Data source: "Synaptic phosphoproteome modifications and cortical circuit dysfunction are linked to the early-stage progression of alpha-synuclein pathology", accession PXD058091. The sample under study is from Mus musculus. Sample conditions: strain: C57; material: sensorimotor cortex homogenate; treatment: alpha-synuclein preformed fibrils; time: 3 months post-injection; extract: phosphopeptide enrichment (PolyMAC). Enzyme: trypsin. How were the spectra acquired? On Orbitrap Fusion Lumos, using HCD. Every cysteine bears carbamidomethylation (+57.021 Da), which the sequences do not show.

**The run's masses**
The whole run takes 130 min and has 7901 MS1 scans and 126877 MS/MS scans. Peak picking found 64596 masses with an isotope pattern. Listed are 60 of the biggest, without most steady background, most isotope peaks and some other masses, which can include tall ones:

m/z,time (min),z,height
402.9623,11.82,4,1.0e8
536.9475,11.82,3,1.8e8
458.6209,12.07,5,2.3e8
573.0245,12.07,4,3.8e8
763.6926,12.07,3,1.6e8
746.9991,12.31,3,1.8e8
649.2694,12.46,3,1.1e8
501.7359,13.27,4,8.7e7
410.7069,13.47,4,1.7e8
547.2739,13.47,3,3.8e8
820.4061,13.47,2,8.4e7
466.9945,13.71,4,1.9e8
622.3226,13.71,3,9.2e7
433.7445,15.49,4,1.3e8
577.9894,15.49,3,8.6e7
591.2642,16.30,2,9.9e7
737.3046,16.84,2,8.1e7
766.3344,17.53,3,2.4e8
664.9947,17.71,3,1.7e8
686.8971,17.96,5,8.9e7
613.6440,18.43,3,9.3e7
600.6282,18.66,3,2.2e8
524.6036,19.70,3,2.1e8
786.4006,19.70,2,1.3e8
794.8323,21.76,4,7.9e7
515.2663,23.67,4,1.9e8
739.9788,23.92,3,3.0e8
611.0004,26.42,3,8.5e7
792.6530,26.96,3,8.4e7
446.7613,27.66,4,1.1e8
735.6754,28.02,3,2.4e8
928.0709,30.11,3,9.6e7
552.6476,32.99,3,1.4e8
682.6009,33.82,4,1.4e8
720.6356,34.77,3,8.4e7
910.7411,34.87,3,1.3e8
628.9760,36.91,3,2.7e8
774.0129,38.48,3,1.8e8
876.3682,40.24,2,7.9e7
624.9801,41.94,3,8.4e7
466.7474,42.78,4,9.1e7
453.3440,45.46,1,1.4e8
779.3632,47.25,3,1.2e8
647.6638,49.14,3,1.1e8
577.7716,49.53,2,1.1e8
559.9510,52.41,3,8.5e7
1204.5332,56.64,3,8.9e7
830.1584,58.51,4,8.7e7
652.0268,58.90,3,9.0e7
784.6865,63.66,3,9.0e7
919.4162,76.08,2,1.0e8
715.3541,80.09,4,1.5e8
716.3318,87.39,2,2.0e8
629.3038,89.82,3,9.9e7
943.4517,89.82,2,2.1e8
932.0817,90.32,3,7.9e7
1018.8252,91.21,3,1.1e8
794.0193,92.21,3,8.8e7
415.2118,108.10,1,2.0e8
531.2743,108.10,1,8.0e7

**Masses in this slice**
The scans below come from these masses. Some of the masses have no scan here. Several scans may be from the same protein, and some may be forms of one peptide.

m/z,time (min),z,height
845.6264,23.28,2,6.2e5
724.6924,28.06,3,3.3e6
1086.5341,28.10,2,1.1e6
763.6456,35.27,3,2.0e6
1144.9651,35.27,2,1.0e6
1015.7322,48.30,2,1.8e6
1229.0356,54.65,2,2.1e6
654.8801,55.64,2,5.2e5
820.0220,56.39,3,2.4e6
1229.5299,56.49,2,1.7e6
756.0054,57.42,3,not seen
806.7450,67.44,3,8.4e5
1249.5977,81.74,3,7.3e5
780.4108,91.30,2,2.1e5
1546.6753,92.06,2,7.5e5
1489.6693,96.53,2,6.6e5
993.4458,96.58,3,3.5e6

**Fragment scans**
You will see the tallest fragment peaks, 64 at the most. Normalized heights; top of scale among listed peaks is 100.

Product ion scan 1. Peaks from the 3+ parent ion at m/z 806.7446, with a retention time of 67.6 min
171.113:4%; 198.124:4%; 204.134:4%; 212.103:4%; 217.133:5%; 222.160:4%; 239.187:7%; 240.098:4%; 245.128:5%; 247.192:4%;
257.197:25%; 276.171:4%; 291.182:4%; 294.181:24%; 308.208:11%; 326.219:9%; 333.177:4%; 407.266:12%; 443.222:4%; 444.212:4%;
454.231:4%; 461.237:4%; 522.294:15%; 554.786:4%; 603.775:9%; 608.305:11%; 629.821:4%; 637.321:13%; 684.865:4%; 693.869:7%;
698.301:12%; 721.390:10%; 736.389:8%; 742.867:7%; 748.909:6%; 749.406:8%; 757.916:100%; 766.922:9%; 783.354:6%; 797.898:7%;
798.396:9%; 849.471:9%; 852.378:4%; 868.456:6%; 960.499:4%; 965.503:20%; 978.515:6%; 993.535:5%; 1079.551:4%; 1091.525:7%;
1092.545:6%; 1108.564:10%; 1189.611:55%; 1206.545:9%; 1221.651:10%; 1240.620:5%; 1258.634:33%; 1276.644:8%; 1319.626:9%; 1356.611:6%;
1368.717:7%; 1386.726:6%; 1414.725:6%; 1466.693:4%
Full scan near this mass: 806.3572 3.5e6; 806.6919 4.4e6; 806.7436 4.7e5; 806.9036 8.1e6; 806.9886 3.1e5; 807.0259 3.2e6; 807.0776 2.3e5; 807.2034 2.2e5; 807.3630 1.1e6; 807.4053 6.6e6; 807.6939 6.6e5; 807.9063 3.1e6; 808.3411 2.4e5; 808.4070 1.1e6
Putative peptide: FPLKTDESGACIINRDGHLFK (90%)
Protein: Potassium channel tetramerisation domain containing 18 (Kctd18, E0CZ26)
Interpreted peaks: 204.134 [y3²⁺], 217.133 [a2], 245.128 [b2], 276.171 [y2-H2O], 294.181 [y2], 407.266 [y3], 603.775 [b11²⁺], 1206.545 [b11], 1319.626 [b12]

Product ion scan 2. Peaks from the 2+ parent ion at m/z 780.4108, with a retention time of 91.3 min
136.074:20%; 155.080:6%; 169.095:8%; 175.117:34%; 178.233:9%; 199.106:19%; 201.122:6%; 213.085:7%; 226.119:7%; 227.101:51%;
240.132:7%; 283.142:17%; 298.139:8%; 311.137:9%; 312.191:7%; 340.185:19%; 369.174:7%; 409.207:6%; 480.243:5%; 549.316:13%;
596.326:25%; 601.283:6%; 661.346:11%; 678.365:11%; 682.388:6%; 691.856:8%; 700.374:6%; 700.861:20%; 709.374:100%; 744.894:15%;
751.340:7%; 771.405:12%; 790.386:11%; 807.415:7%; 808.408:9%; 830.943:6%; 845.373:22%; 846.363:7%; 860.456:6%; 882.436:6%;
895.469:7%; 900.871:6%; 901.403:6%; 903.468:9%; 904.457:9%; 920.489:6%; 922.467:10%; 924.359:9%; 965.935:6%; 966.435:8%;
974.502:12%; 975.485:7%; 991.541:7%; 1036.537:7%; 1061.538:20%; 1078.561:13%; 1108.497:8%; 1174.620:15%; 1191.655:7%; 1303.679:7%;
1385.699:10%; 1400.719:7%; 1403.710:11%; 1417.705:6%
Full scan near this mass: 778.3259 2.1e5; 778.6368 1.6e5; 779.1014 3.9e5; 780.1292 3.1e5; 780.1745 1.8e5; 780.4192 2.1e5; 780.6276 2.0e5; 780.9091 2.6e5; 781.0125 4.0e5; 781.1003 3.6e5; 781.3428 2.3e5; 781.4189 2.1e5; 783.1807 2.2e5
Putative peptide: AAPELSALEEAFRR (99%)
Protein: Tubulin polymerization-promoting protein (Tppp, Q7TQD2)
Interpreted peaks: 169.095 [int AP], 175.117 [y1], 199.106 [int PE-CO], 201.122 [int LS], 227.101 [int PE], 240.132 [b3], 298.139 [int APE], 340.185 [int PEL], 369.174 [b4], 549.316 [y4], 596.326 [y10²⁺], 661.346 [y5-NH3], 678.365 [y5], 700.374 [y12-H2O²⁺], 700.861 [y12-NH3²⁺], 709.374 [y12²⁺], 744.894 [y13²⁺], 771.405 [parent-H2O²⁺], 790.386 [y6-NH3], 807.415 [y6], 903.468 [y7-NH3], 920.489 [y7], 974.502 [y8-NH3], 991.541 [y8], 1061.538 [y9-NH3], 1078.561 [y9], 1174.620 [y10-NH3], 1191.655 [y10], 1303.679 [y11-NH3], 1385.699 [b13], 1400.719 [y12-NH3]

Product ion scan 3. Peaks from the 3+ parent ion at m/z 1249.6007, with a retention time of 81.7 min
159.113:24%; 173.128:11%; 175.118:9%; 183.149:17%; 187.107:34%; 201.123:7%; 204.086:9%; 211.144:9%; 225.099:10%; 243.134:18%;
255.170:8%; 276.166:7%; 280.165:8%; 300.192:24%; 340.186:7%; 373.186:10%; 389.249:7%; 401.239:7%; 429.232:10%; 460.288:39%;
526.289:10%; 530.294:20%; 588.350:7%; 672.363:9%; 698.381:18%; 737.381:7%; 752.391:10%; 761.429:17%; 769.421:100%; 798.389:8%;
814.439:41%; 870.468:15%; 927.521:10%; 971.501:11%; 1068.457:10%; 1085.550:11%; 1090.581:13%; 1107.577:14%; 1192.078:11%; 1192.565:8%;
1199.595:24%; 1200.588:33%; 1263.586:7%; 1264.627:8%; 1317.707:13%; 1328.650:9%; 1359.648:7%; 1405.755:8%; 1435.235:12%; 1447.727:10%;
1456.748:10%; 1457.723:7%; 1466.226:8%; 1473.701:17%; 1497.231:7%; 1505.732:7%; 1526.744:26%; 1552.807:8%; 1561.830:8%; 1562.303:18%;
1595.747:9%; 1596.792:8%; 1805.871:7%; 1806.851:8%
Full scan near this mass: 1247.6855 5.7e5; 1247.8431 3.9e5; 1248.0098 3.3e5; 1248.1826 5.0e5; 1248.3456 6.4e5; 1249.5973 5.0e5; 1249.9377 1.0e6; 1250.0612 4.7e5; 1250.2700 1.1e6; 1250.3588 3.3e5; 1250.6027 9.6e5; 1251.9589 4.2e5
Putative peptide: SVIEPLPVTPTRDVATS(+79.97)PIS(+79.97)PTENNTTPPDALTR (75%); SVIEPLPVTPTRDVAT(+79.97)SPIS(+79.97)PTENNTTPPDALTR (10%); SVIEPLPVT(+79.97)PTRDVATSPIS(+79.97)PTENNTTPPDALTR (10%)
Protein: Serine/threonine-protein kinase PAK 1 (Pak1, O88643)
Interpreted peaks for the first candidate: 159.113 [a2], 173.128 [int VT-CO], 175.118 [y1], 183.149 [int PL-CO], 187.107 [b2], 201.123 [int VT], 211.144 [int PL], 243.134 [int IE], 276.166 [y2], 300.192 [b3], 340.186 [int IEP], 389.249 [y3], 401.239 [a4], 429.232 [b4], 460.288 [y4], 526.289 [b5], 672.363 [y6], 752.391 [y7-NH3], 769.421 [y7], 798.389 [y15-H3PO4²⁺], 870.468 [y8], 971.501 [y9], 1085.550 [y10], 1199.595 [y11], 1200.588 [y11 isotope], 1328.650 [y12], 1405.755 [b13], 1505.732 [y28-H3PO4²⁺], 1526.744 [y14], 1595.747 [y15-H3PO4], 1805.871 [y17-H3PO4], 1806.851 [y16]

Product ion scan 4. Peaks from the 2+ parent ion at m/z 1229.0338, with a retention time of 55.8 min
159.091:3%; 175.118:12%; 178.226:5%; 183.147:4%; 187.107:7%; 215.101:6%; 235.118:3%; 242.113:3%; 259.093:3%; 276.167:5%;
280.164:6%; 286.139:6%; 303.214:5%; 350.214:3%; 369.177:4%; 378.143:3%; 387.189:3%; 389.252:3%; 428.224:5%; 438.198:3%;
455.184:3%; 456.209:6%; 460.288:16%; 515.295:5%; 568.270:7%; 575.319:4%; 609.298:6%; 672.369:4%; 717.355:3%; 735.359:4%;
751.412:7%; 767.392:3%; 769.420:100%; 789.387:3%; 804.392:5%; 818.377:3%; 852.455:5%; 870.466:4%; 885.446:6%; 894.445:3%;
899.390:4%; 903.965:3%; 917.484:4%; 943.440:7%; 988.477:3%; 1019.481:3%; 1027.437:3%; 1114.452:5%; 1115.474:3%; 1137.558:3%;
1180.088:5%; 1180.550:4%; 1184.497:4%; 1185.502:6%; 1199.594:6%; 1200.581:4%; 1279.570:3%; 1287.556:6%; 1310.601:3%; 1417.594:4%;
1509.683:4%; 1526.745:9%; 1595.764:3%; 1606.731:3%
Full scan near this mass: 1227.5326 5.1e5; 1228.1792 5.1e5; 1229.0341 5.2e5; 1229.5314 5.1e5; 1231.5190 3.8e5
Putative peptide: DVATS(+79.97)PIS(+79.97)PTENNTTPPDALTR (75%); DVATS(+79.97)PISPTENNTT(+79.97)PPDALTR (10%); DVATS(+79.97)PISPTENNT(+79.97)TPPDALTR (5%)
Protein: Serine/threonine-protein kinase PAK 1 (Pak1, O88643)
Interpreted peaks for the first candidate: 175.118 [y1], 187.107 [a2], 215.101 [b2], 276.167 [y2], 286.139 [b3], 369.177 [b4-H2O], 378.143 [int S(+79.97)PI], 387.189 [b4], 389.252 [y3], 456.209 [b5-H3PO4], 460.288 [y4], 575.319 [y5], 672.369 [y6], 751.412 [y7-H2O], 769.420 [y7], 852.455 [y8-H2O], 870.466 [y8], 943.440 [y17-H2O²⁺], 1027.437 [y18-NH3²⁺], 1199.594 [y11], 1526.745 [y14], 1595.764 [y15-H3PO4]

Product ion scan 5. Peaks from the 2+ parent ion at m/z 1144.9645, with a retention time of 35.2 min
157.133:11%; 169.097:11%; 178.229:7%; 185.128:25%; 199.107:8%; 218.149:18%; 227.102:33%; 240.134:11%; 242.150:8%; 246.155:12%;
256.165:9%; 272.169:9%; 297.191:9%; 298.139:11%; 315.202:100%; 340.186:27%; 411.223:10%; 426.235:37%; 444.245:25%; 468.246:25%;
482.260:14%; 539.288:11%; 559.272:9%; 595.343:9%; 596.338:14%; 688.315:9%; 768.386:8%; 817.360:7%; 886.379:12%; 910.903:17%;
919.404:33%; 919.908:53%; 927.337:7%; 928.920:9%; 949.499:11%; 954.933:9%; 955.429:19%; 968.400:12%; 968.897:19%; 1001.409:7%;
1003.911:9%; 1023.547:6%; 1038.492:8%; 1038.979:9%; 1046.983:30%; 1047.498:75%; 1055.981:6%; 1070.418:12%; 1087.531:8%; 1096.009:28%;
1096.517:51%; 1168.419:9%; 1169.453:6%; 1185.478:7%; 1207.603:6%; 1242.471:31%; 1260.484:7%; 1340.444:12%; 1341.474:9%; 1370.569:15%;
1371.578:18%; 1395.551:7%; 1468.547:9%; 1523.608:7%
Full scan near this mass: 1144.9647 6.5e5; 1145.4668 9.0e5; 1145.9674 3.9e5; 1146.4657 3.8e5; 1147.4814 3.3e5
Putative peptide: IAAPELQKGDS(+79.97)DS(+79.97)EEDEPAK (99%)
Protein: Papillary Renal Cell carcinoma (Translocation-associated) (Prcc, Q9EQC8)
Interpreted peaks: 157.133 [a2], 185.128 [b2], 218.149 [y2], 240.134 [int AAP], 256.165 [b3], 297.191 [y3-H2O], 298.139 [int APE], 315.202 [y3], 340.186 [int PEL], 411.223 [int APEL], 426.235 [y4-H2O], 444.245 [y4], 468.246 [int PELQ], 482.260 [b5], 559.272 [y5], 595.343 [b6], 596.338 [int PELQK], 688.315 [y6], 817.360 [y7], 886.379 [y8-H3PO4], 968.400 [y17-H3PO4²⁺], 968.897 [y17-H3PO4²⁺ isotope], 1001.409 [y9-H3PO4], 1003.911 [y18-H3PO4²⁺], 1023.547 [b10], 1207.603 [b12-H3PO4], 1340.444 [y12-H3PO4], 1468.547 [y13-H3PO4]

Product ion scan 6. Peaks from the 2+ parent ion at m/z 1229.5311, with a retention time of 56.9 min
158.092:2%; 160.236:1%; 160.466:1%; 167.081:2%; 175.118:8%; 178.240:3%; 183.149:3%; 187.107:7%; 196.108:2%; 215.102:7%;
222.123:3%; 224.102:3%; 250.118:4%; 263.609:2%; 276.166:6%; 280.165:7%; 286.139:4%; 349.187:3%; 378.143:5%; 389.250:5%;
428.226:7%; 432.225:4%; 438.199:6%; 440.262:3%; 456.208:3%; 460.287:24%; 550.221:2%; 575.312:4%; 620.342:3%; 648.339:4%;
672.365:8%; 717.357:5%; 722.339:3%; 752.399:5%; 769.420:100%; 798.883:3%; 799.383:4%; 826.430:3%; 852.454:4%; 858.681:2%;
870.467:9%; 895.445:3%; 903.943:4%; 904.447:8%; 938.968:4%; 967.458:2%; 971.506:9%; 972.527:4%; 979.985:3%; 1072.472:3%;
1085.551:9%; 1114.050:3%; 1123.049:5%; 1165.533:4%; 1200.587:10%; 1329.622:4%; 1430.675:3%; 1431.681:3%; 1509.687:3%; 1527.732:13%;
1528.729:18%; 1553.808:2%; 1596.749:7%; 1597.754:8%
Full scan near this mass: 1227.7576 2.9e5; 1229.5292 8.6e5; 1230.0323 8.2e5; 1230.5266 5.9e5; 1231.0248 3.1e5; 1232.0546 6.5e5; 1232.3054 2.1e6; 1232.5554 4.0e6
Putative peptide: DVAT(+79.97)SPISPT(+79.97)EN(+0.98)NTTPPDALTR (85%)
Protein: Serine/threonine-protein kinase PAK 1 (Pak1, O88643)
Interpreted peaks: 158.092 [y1-NH3], 175.118 [y1], 187.107 [a2], 215.102 [b2], 276.166 [y2], 286.139 [b3], 389.250 [y3], 456.208 [b5-H3PO4], 460.287 [y4], 575.312 [y5], 672.365 [y6], 752.399 [y7-NH3], 769.420 [y7], 798.883 [y15-H3PO4²⁺], 799.383 [y15-H3PO4²⁺ isotope], 852.454 [y8-H2O], 870.467 [y8], 903.943 [y17-H3PO4²⁺], 904.447 [y17-H3PO4²⁺ isotope], 971.506 [y9], 1085.551 [y10], 1200.587 [y11], 1329.622 [y12], 1596.749 [y15-H3PO4], 1597.754 [y15-H3PO4 isotope]

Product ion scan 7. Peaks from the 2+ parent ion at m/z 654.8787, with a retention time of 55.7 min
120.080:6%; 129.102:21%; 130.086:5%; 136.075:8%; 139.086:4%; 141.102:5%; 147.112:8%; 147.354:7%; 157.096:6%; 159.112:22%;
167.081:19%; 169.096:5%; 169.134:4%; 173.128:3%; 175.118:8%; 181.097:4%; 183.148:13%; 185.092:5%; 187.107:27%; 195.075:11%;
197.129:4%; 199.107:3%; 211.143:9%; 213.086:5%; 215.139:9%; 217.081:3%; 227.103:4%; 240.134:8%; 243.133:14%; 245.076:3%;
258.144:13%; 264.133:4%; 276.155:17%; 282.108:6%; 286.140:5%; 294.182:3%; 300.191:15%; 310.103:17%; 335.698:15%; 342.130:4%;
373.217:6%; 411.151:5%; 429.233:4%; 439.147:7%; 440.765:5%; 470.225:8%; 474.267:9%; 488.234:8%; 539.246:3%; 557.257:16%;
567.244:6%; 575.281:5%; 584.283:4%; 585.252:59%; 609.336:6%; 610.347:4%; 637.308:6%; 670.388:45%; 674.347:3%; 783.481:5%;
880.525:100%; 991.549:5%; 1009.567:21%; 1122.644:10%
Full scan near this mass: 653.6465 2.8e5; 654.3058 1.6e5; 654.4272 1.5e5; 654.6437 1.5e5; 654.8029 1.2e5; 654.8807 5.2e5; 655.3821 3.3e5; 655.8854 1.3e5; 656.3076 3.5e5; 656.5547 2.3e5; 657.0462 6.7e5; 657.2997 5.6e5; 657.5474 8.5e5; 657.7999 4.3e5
Putative peptide: SVIEPLPVTPTR (99%)
Protein: Serine/threonine-protein kinase PAK 1 (Pak1, O88643)
Interpreted peaks: 159.112 [a2], 169.096 [b2-H2O], 169.134 [int PV-CO], 175.118 [y1], 181.097 [int TP-H2O], 183.148 [int PL-CO], 187.107 [b2], 197.129 [int PV], 199.107 [int TP], 211.143 [int PL], 215.139 [int IE-CO], 227.103 [int EP], 243.133 [int IE], 300.191 [b3], 335.698 [y6²⁺], 373.217 [y3], 429.233 [b4], 440.765 [y8²⁺], 474.267 [y4], 670.388 [y6], 783.481 [y7], 880.525 [y8], 991.549 [y9-H2O], 1009.567 [y9], 1122.644 [y10]

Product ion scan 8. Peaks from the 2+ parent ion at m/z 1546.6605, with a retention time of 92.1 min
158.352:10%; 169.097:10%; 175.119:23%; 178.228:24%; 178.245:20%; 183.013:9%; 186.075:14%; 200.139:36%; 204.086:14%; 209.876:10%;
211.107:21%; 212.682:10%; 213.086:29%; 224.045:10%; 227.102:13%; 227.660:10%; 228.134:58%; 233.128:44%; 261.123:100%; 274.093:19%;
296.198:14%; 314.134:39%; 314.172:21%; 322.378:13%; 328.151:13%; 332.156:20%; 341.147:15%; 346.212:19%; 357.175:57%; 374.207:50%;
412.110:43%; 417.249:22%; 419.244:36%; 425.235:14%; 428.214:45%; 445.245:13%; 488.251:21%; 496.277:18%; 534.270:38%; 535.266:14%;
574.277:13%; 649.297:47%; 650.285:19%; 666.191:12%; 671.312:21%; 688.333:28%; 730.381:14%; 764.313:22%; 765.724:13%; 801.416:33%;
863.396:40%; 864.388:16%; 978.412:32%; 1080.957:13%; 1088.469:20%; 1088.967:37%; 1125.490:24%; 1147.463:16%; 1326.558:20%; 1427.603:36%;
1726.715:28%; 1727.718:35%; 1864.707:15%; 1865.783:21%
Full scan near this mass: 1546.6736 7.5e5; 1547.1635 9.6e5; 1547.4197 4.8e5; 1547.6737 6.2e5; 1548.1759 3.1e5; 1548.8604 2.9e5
Putative peptide: NLEAPYIPDVSS(+79.97)PSDTSNFDVDDDMLR (75%); NLEAPYIPDVS(+79.97)SPSDTSNFDVDDDMLR (20%)
Protein: Serine/threonine-protein kinase MRCK beta (Cdc42bpb, Q7TT50)
Interpreted peaks for the first candidate: 169.097 [int AP], 175.119 [y1], 200.139 [a2], 211.107 [b2-NH3], 213.086 [int PD], 228.134 [b2], 233.128 [int PY-CO], 261.123 [int PY], 314.172 [int LEA], 357.175 [b3], 374.207 [int PYI], 419.244 [y3], 428.214 [b4], 445.245 [int APYI], 534.270 [y4], 649.297 [y5], 671.312 [b6-NH3], 688.333 [b6], 764.313 [y6], 801.416 [b7], 863.396 [y7], 978.412 [y8], 1125.490 [y9], 1326.558 [y11], 1427.603 [y12], 1726.715 [y15], 1727.718 [y15 isotope]

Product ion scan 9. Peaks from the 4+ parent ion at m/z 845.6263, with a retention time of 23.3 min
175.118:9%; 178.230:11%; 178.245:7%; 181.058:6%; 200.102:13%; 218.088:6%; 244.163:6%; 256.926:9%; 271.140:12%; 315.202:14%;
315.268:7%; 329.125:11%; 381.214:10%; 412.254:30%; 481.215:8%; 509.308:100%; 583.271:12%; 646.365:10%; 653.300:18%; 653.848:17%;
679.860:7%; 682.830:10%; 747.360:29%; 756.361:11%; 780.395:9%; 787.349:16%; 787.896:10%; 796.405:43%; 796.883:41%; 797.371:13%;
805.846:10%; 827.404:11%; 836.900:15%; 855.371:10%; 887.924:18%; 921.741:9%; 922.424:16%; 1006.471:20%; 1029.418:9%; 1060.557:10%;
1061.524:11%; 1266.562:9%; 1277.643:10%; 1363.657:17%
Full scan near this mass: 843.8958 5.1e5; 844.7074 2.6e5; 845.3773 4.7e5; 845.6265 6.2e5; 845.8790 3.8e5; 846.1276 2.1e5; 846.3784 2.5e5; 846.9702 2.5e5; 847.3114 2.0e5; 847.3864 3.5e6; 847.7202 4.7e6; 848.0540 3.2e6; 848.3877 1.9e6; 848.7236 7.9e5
Putative peptide: AAQCSVATGASGHAPAS(+79.97)PDAQSSENQATHPPPAK picked at isotope +1 (90%)
Protein: Potassium channel tetramerisation domain containing 18 (Kctd18, E0CZ26)
Interpreted peaks: 271.140 [b3], 315.202 [y3], 412.254 [y4], 509.308 [y5], 646.365 [y6], 887.924 [y17²⁺], 922.424 [y18-H3PO4²⁺], 1006.471 [y20-H3PO4²⁺], 1060.557 [y10], 1363.657 [y13]

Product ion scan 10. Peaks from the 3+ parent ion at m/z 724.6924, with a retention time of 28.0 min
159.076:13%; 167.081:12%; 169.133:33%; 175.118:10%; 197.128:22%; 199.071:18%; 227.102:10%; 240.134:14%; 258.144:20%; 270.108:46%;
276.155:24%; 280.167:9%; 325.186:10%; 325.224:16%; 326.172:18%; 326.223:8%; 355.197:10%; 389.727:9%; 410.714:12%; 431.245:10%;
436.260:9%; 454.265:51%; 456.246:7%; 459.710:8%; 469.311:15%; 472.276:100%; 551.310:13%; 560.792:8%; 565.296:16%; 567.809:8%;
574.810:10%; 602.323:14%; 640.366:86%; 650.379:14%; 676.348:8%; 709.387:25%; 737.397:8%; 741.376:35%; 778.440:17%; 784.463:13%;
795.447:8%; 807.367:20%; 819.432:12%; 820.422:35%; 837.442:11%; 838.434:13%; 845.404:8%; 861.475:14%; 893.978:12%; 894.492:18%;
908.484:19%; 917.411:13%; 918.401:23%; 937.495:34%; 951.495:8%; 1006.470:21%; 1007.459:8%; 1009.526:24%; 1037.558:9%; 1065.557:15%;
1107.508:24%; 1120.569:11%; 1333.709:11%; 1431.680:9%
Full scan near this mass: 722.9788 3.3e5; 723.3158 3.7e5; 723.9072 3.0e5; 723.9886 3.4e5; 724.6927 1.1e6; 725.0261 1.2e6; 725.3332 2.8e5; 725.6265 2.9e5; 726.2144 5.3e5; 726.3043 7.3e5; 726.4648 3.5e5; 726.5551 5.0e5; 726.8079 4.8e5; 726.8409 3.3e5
Putative peptide: ASEPVKEPVQTAQS(+79.97)PAPVEK (99%)
Protein: SR-related and CTD-associated factor 8 (Scaf8, Q6DID3)
Interpreted peaks: 159.076 [b2], 169.133 [int PV-CO], 197.128 [int PV], 227.102 [int EP], 258.144 [y2-H2O], 270.108 [b3-H2O], 276.155 [y2], 325.186 [int PVQ], 325.224 [int PVK], 326.172 [int EPV], 355.197 [y7-H3PO4²⁺], 410.714 [b8-H2O²⁺], 454.265 [y4-H2O], 472.276 [y4], 640.366 [y6], 709.387 [y7-H3PO4], 741.376 [b7], 807.367 [y7], 820.422 [b8-H2O], 837.442 [y8-H3PO4], 838.434 [b8], 893.978 [y17-H3PO4²⁺], 908.484 [y9-H3PO4], 917.411 [y8-H2O], 918.401 [y8-NH3], 937.495 [b9], 1006.470 [y9], 1009.526 [y10-H3PO4], 1037.558 [a10], 1065.557 [b10], 1107.508 [y10], 1333.709 [y13-H3PO4], 1431.680 [y13]

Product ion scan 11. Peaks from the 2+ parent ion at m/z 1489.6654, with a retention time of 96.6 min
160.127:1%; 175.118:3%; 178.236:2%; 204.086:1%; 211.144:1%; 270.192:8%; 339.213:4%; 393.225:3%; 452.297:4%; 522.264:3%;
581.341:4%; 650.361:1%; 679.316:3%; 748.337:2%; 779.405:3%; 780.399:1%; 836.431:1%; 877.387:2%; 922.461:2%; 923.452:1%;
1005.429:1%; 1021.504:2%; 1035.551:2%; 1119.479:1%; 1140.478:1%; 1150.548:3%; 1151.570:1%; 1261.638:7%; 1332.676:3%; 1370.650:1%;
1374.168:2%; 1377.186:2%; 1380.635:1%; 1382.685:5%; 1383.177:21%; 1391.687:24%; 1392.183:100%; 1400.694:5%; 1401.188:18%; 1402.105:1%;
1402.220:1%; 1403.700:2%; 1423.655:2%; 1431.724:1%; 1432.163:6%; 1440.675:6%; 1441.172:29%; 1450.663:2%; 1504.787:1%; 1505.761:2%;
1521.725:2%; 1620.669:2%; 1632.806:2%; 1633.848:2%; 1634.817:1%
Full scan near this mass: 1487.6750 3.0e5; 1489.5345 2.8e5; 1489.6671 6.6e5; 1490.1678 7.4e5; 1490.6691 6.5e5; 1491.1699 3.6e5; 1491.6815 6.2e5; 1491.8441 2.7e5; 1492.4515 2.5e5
Putative peptide: RLS(+79.97)LES(+79.97)EGANEGATAAPELSALEEAFR (99%)
Protein: Tubulin polymerization-promoting protein (Tppp, Q7TQD2)
Interpreted peaks: 175.118 [y1], 270.192 [b2], 339.213 [b3-H3PO4], 393.225 [y3], 452.297 [b4-H3PO4], 522.264 [y4], 581.341 [b5-H3PO4], 679.316 [b5], 748.337 [b6-H3PO4], 779.405 [y15-H2O²⁺], 877.387 [b7-H3PO4], 922.461 [y8], 1005.429 [b9-H3PO4], 1035.551 [y9], 1119.479 [b10-H3PO4], 1261.638 [y11], 1332.676 [y12], 1403.700 [y13], 1440.675 [parent-H3PO4²⁺], 1632.806 [y16]

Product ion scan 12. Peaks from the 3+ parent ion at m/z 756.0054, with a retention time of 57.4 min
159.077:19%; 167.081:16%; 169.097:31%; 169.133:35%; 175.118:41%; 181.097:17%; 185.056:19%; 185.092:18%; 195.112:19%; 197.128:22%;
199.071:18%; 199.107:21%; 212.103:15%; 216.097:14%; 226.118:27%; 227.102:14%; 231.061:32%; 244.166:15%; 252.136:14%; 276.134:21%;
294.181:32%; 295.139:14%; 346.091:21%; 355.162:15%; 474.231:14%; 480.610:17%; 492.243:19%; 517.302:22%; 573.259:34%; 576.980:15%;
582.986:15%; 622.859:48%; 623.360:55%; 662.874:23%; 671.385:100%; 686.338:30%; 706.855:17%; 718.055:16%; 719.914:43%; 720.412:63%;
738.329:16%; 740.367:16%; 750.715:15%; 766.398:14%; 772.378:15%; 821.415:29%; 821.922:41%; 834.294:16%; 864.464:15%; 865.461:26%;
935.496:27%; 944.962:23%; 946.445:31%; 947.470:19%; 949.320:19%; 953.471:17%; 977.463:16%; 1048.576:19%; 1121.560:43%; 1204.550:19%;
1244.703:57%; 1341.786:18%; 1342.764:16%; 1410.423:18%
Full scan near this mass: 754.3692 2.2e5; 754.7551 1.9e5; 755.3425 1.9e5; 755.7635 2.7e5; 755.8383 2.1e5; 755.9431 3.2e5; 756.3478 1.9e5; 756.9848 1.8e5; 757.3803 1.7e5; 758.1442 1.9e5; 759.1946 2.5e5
Putative peptide: DDDDDAT(+79.97)PPPVIAPRPEHTK (90%)
Protein: Serine/threonine-protein kinase PAK 1 (Pak1, O88643)
Interpreted peaks: 231.061 [b2], 294.181 [int PPV], 346.091 [b3], 622.859 [y11²⁺], 623.360 [y11²⁺ isotope], 662.874 [y12-NH3²⁺], 671.385 [y12²⁺], 719.914 [y13²⁺], 720.412 [y13²⁺ isotope], 864.464 [y7], 935.496 [y8], 1048.576 [y9], 1244.703 [y11], 1341.786 [y12]

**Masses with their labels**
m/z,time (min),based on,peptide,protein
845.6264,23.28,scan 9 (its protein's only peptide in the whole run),AAQCSVATGASGHAPAS(+79.97)PDAQSSENQATHPPPAK picked at isotope +1,Kctd18 (rests on one peptide)
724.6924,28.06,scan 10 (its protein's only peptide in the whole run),ASEPVKEPVQTAQS(+79.97)PAPVEK,Scaf8 (rests on one peptide)
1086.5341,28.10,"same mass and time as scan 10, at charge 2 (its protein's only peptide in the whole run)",ASEPVKEPVQTAQS(+79.97)PAPVEK,Scaf8 (rests on one peptide)
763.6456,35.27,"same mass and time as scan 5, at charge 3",IAAPELQKGDS(+79.97)DS(+79.97)EEDEPAK,Prcc
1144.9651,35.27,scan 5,IAAPELQKGDS(+79.97)DS(+79.97)EEDEPAK,Prcc
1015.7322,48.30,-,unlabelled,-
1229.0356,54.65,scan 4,DVATS(+79.97)PIS(+79.97)PTENNTTPPDALTR (site uncertain),Pak1
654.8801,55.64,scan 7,SVIEPLPVTPTR,Pak1
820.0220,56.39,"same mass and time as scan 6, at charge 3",DVAT(+79.97)SPISPT(+79.97)EN(+0.98)NTTPPDALTR,Pak1
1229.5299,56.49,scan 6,DVAT(+79.97)SPISPT(+79.97)EN(+0.98)NTTPPDALTR,Pak1
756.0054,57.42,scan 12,DDDDDAT(+79.97)PPPVIAPRPEHTK,Pak1
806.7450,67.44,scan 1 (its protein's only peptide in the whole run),FPLKTDESGACIINRDGHLFK,Kctd18 (rests on one peptide)
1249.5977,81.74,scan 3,SVIEPLPVTPTRDVATS(+79.97)PIS(+79.97)PTENNTTPPDALTR (site uncertain),Pak1
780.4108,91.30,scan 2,AAPELSALEEAFRR,Tppp
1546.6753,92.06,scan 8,NLEAPYIPDVSS(+79.97)PSDTSNFDVDDDMLR (site uncertain),Cdc42bpb
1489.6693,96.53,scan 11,RLS(+79.97)LES(+79.97)EGANEGATAAPELSALEEAFR,Tppp
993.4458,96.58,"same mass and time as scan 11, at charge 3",RLS(+79.97)LES(+79.97)EGANEGATAAPELSALEEAFR,Tppp

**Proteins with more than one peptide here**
- Scans 1 and 9: 2 peptides of Potassium channel tetramerisation domain containing 18 (Kctd18, E0CZ26). These scans cover residues 57-77 and 333-366 of its 429 residues.
- Scans 2 and 11: 2 peptides of Tubulin polymerization-promoting protein (Tppp, Q7TQD2). These scans cover residues 29-56 of its 218 residues.
- Scans 3, 4, 6, 7 and 12: 4 peptides of Serine/threonine-protein kinase PAK 1 (Pak1, O88643). These scans cover residues 179-198 and 204-237 of its 545 residues.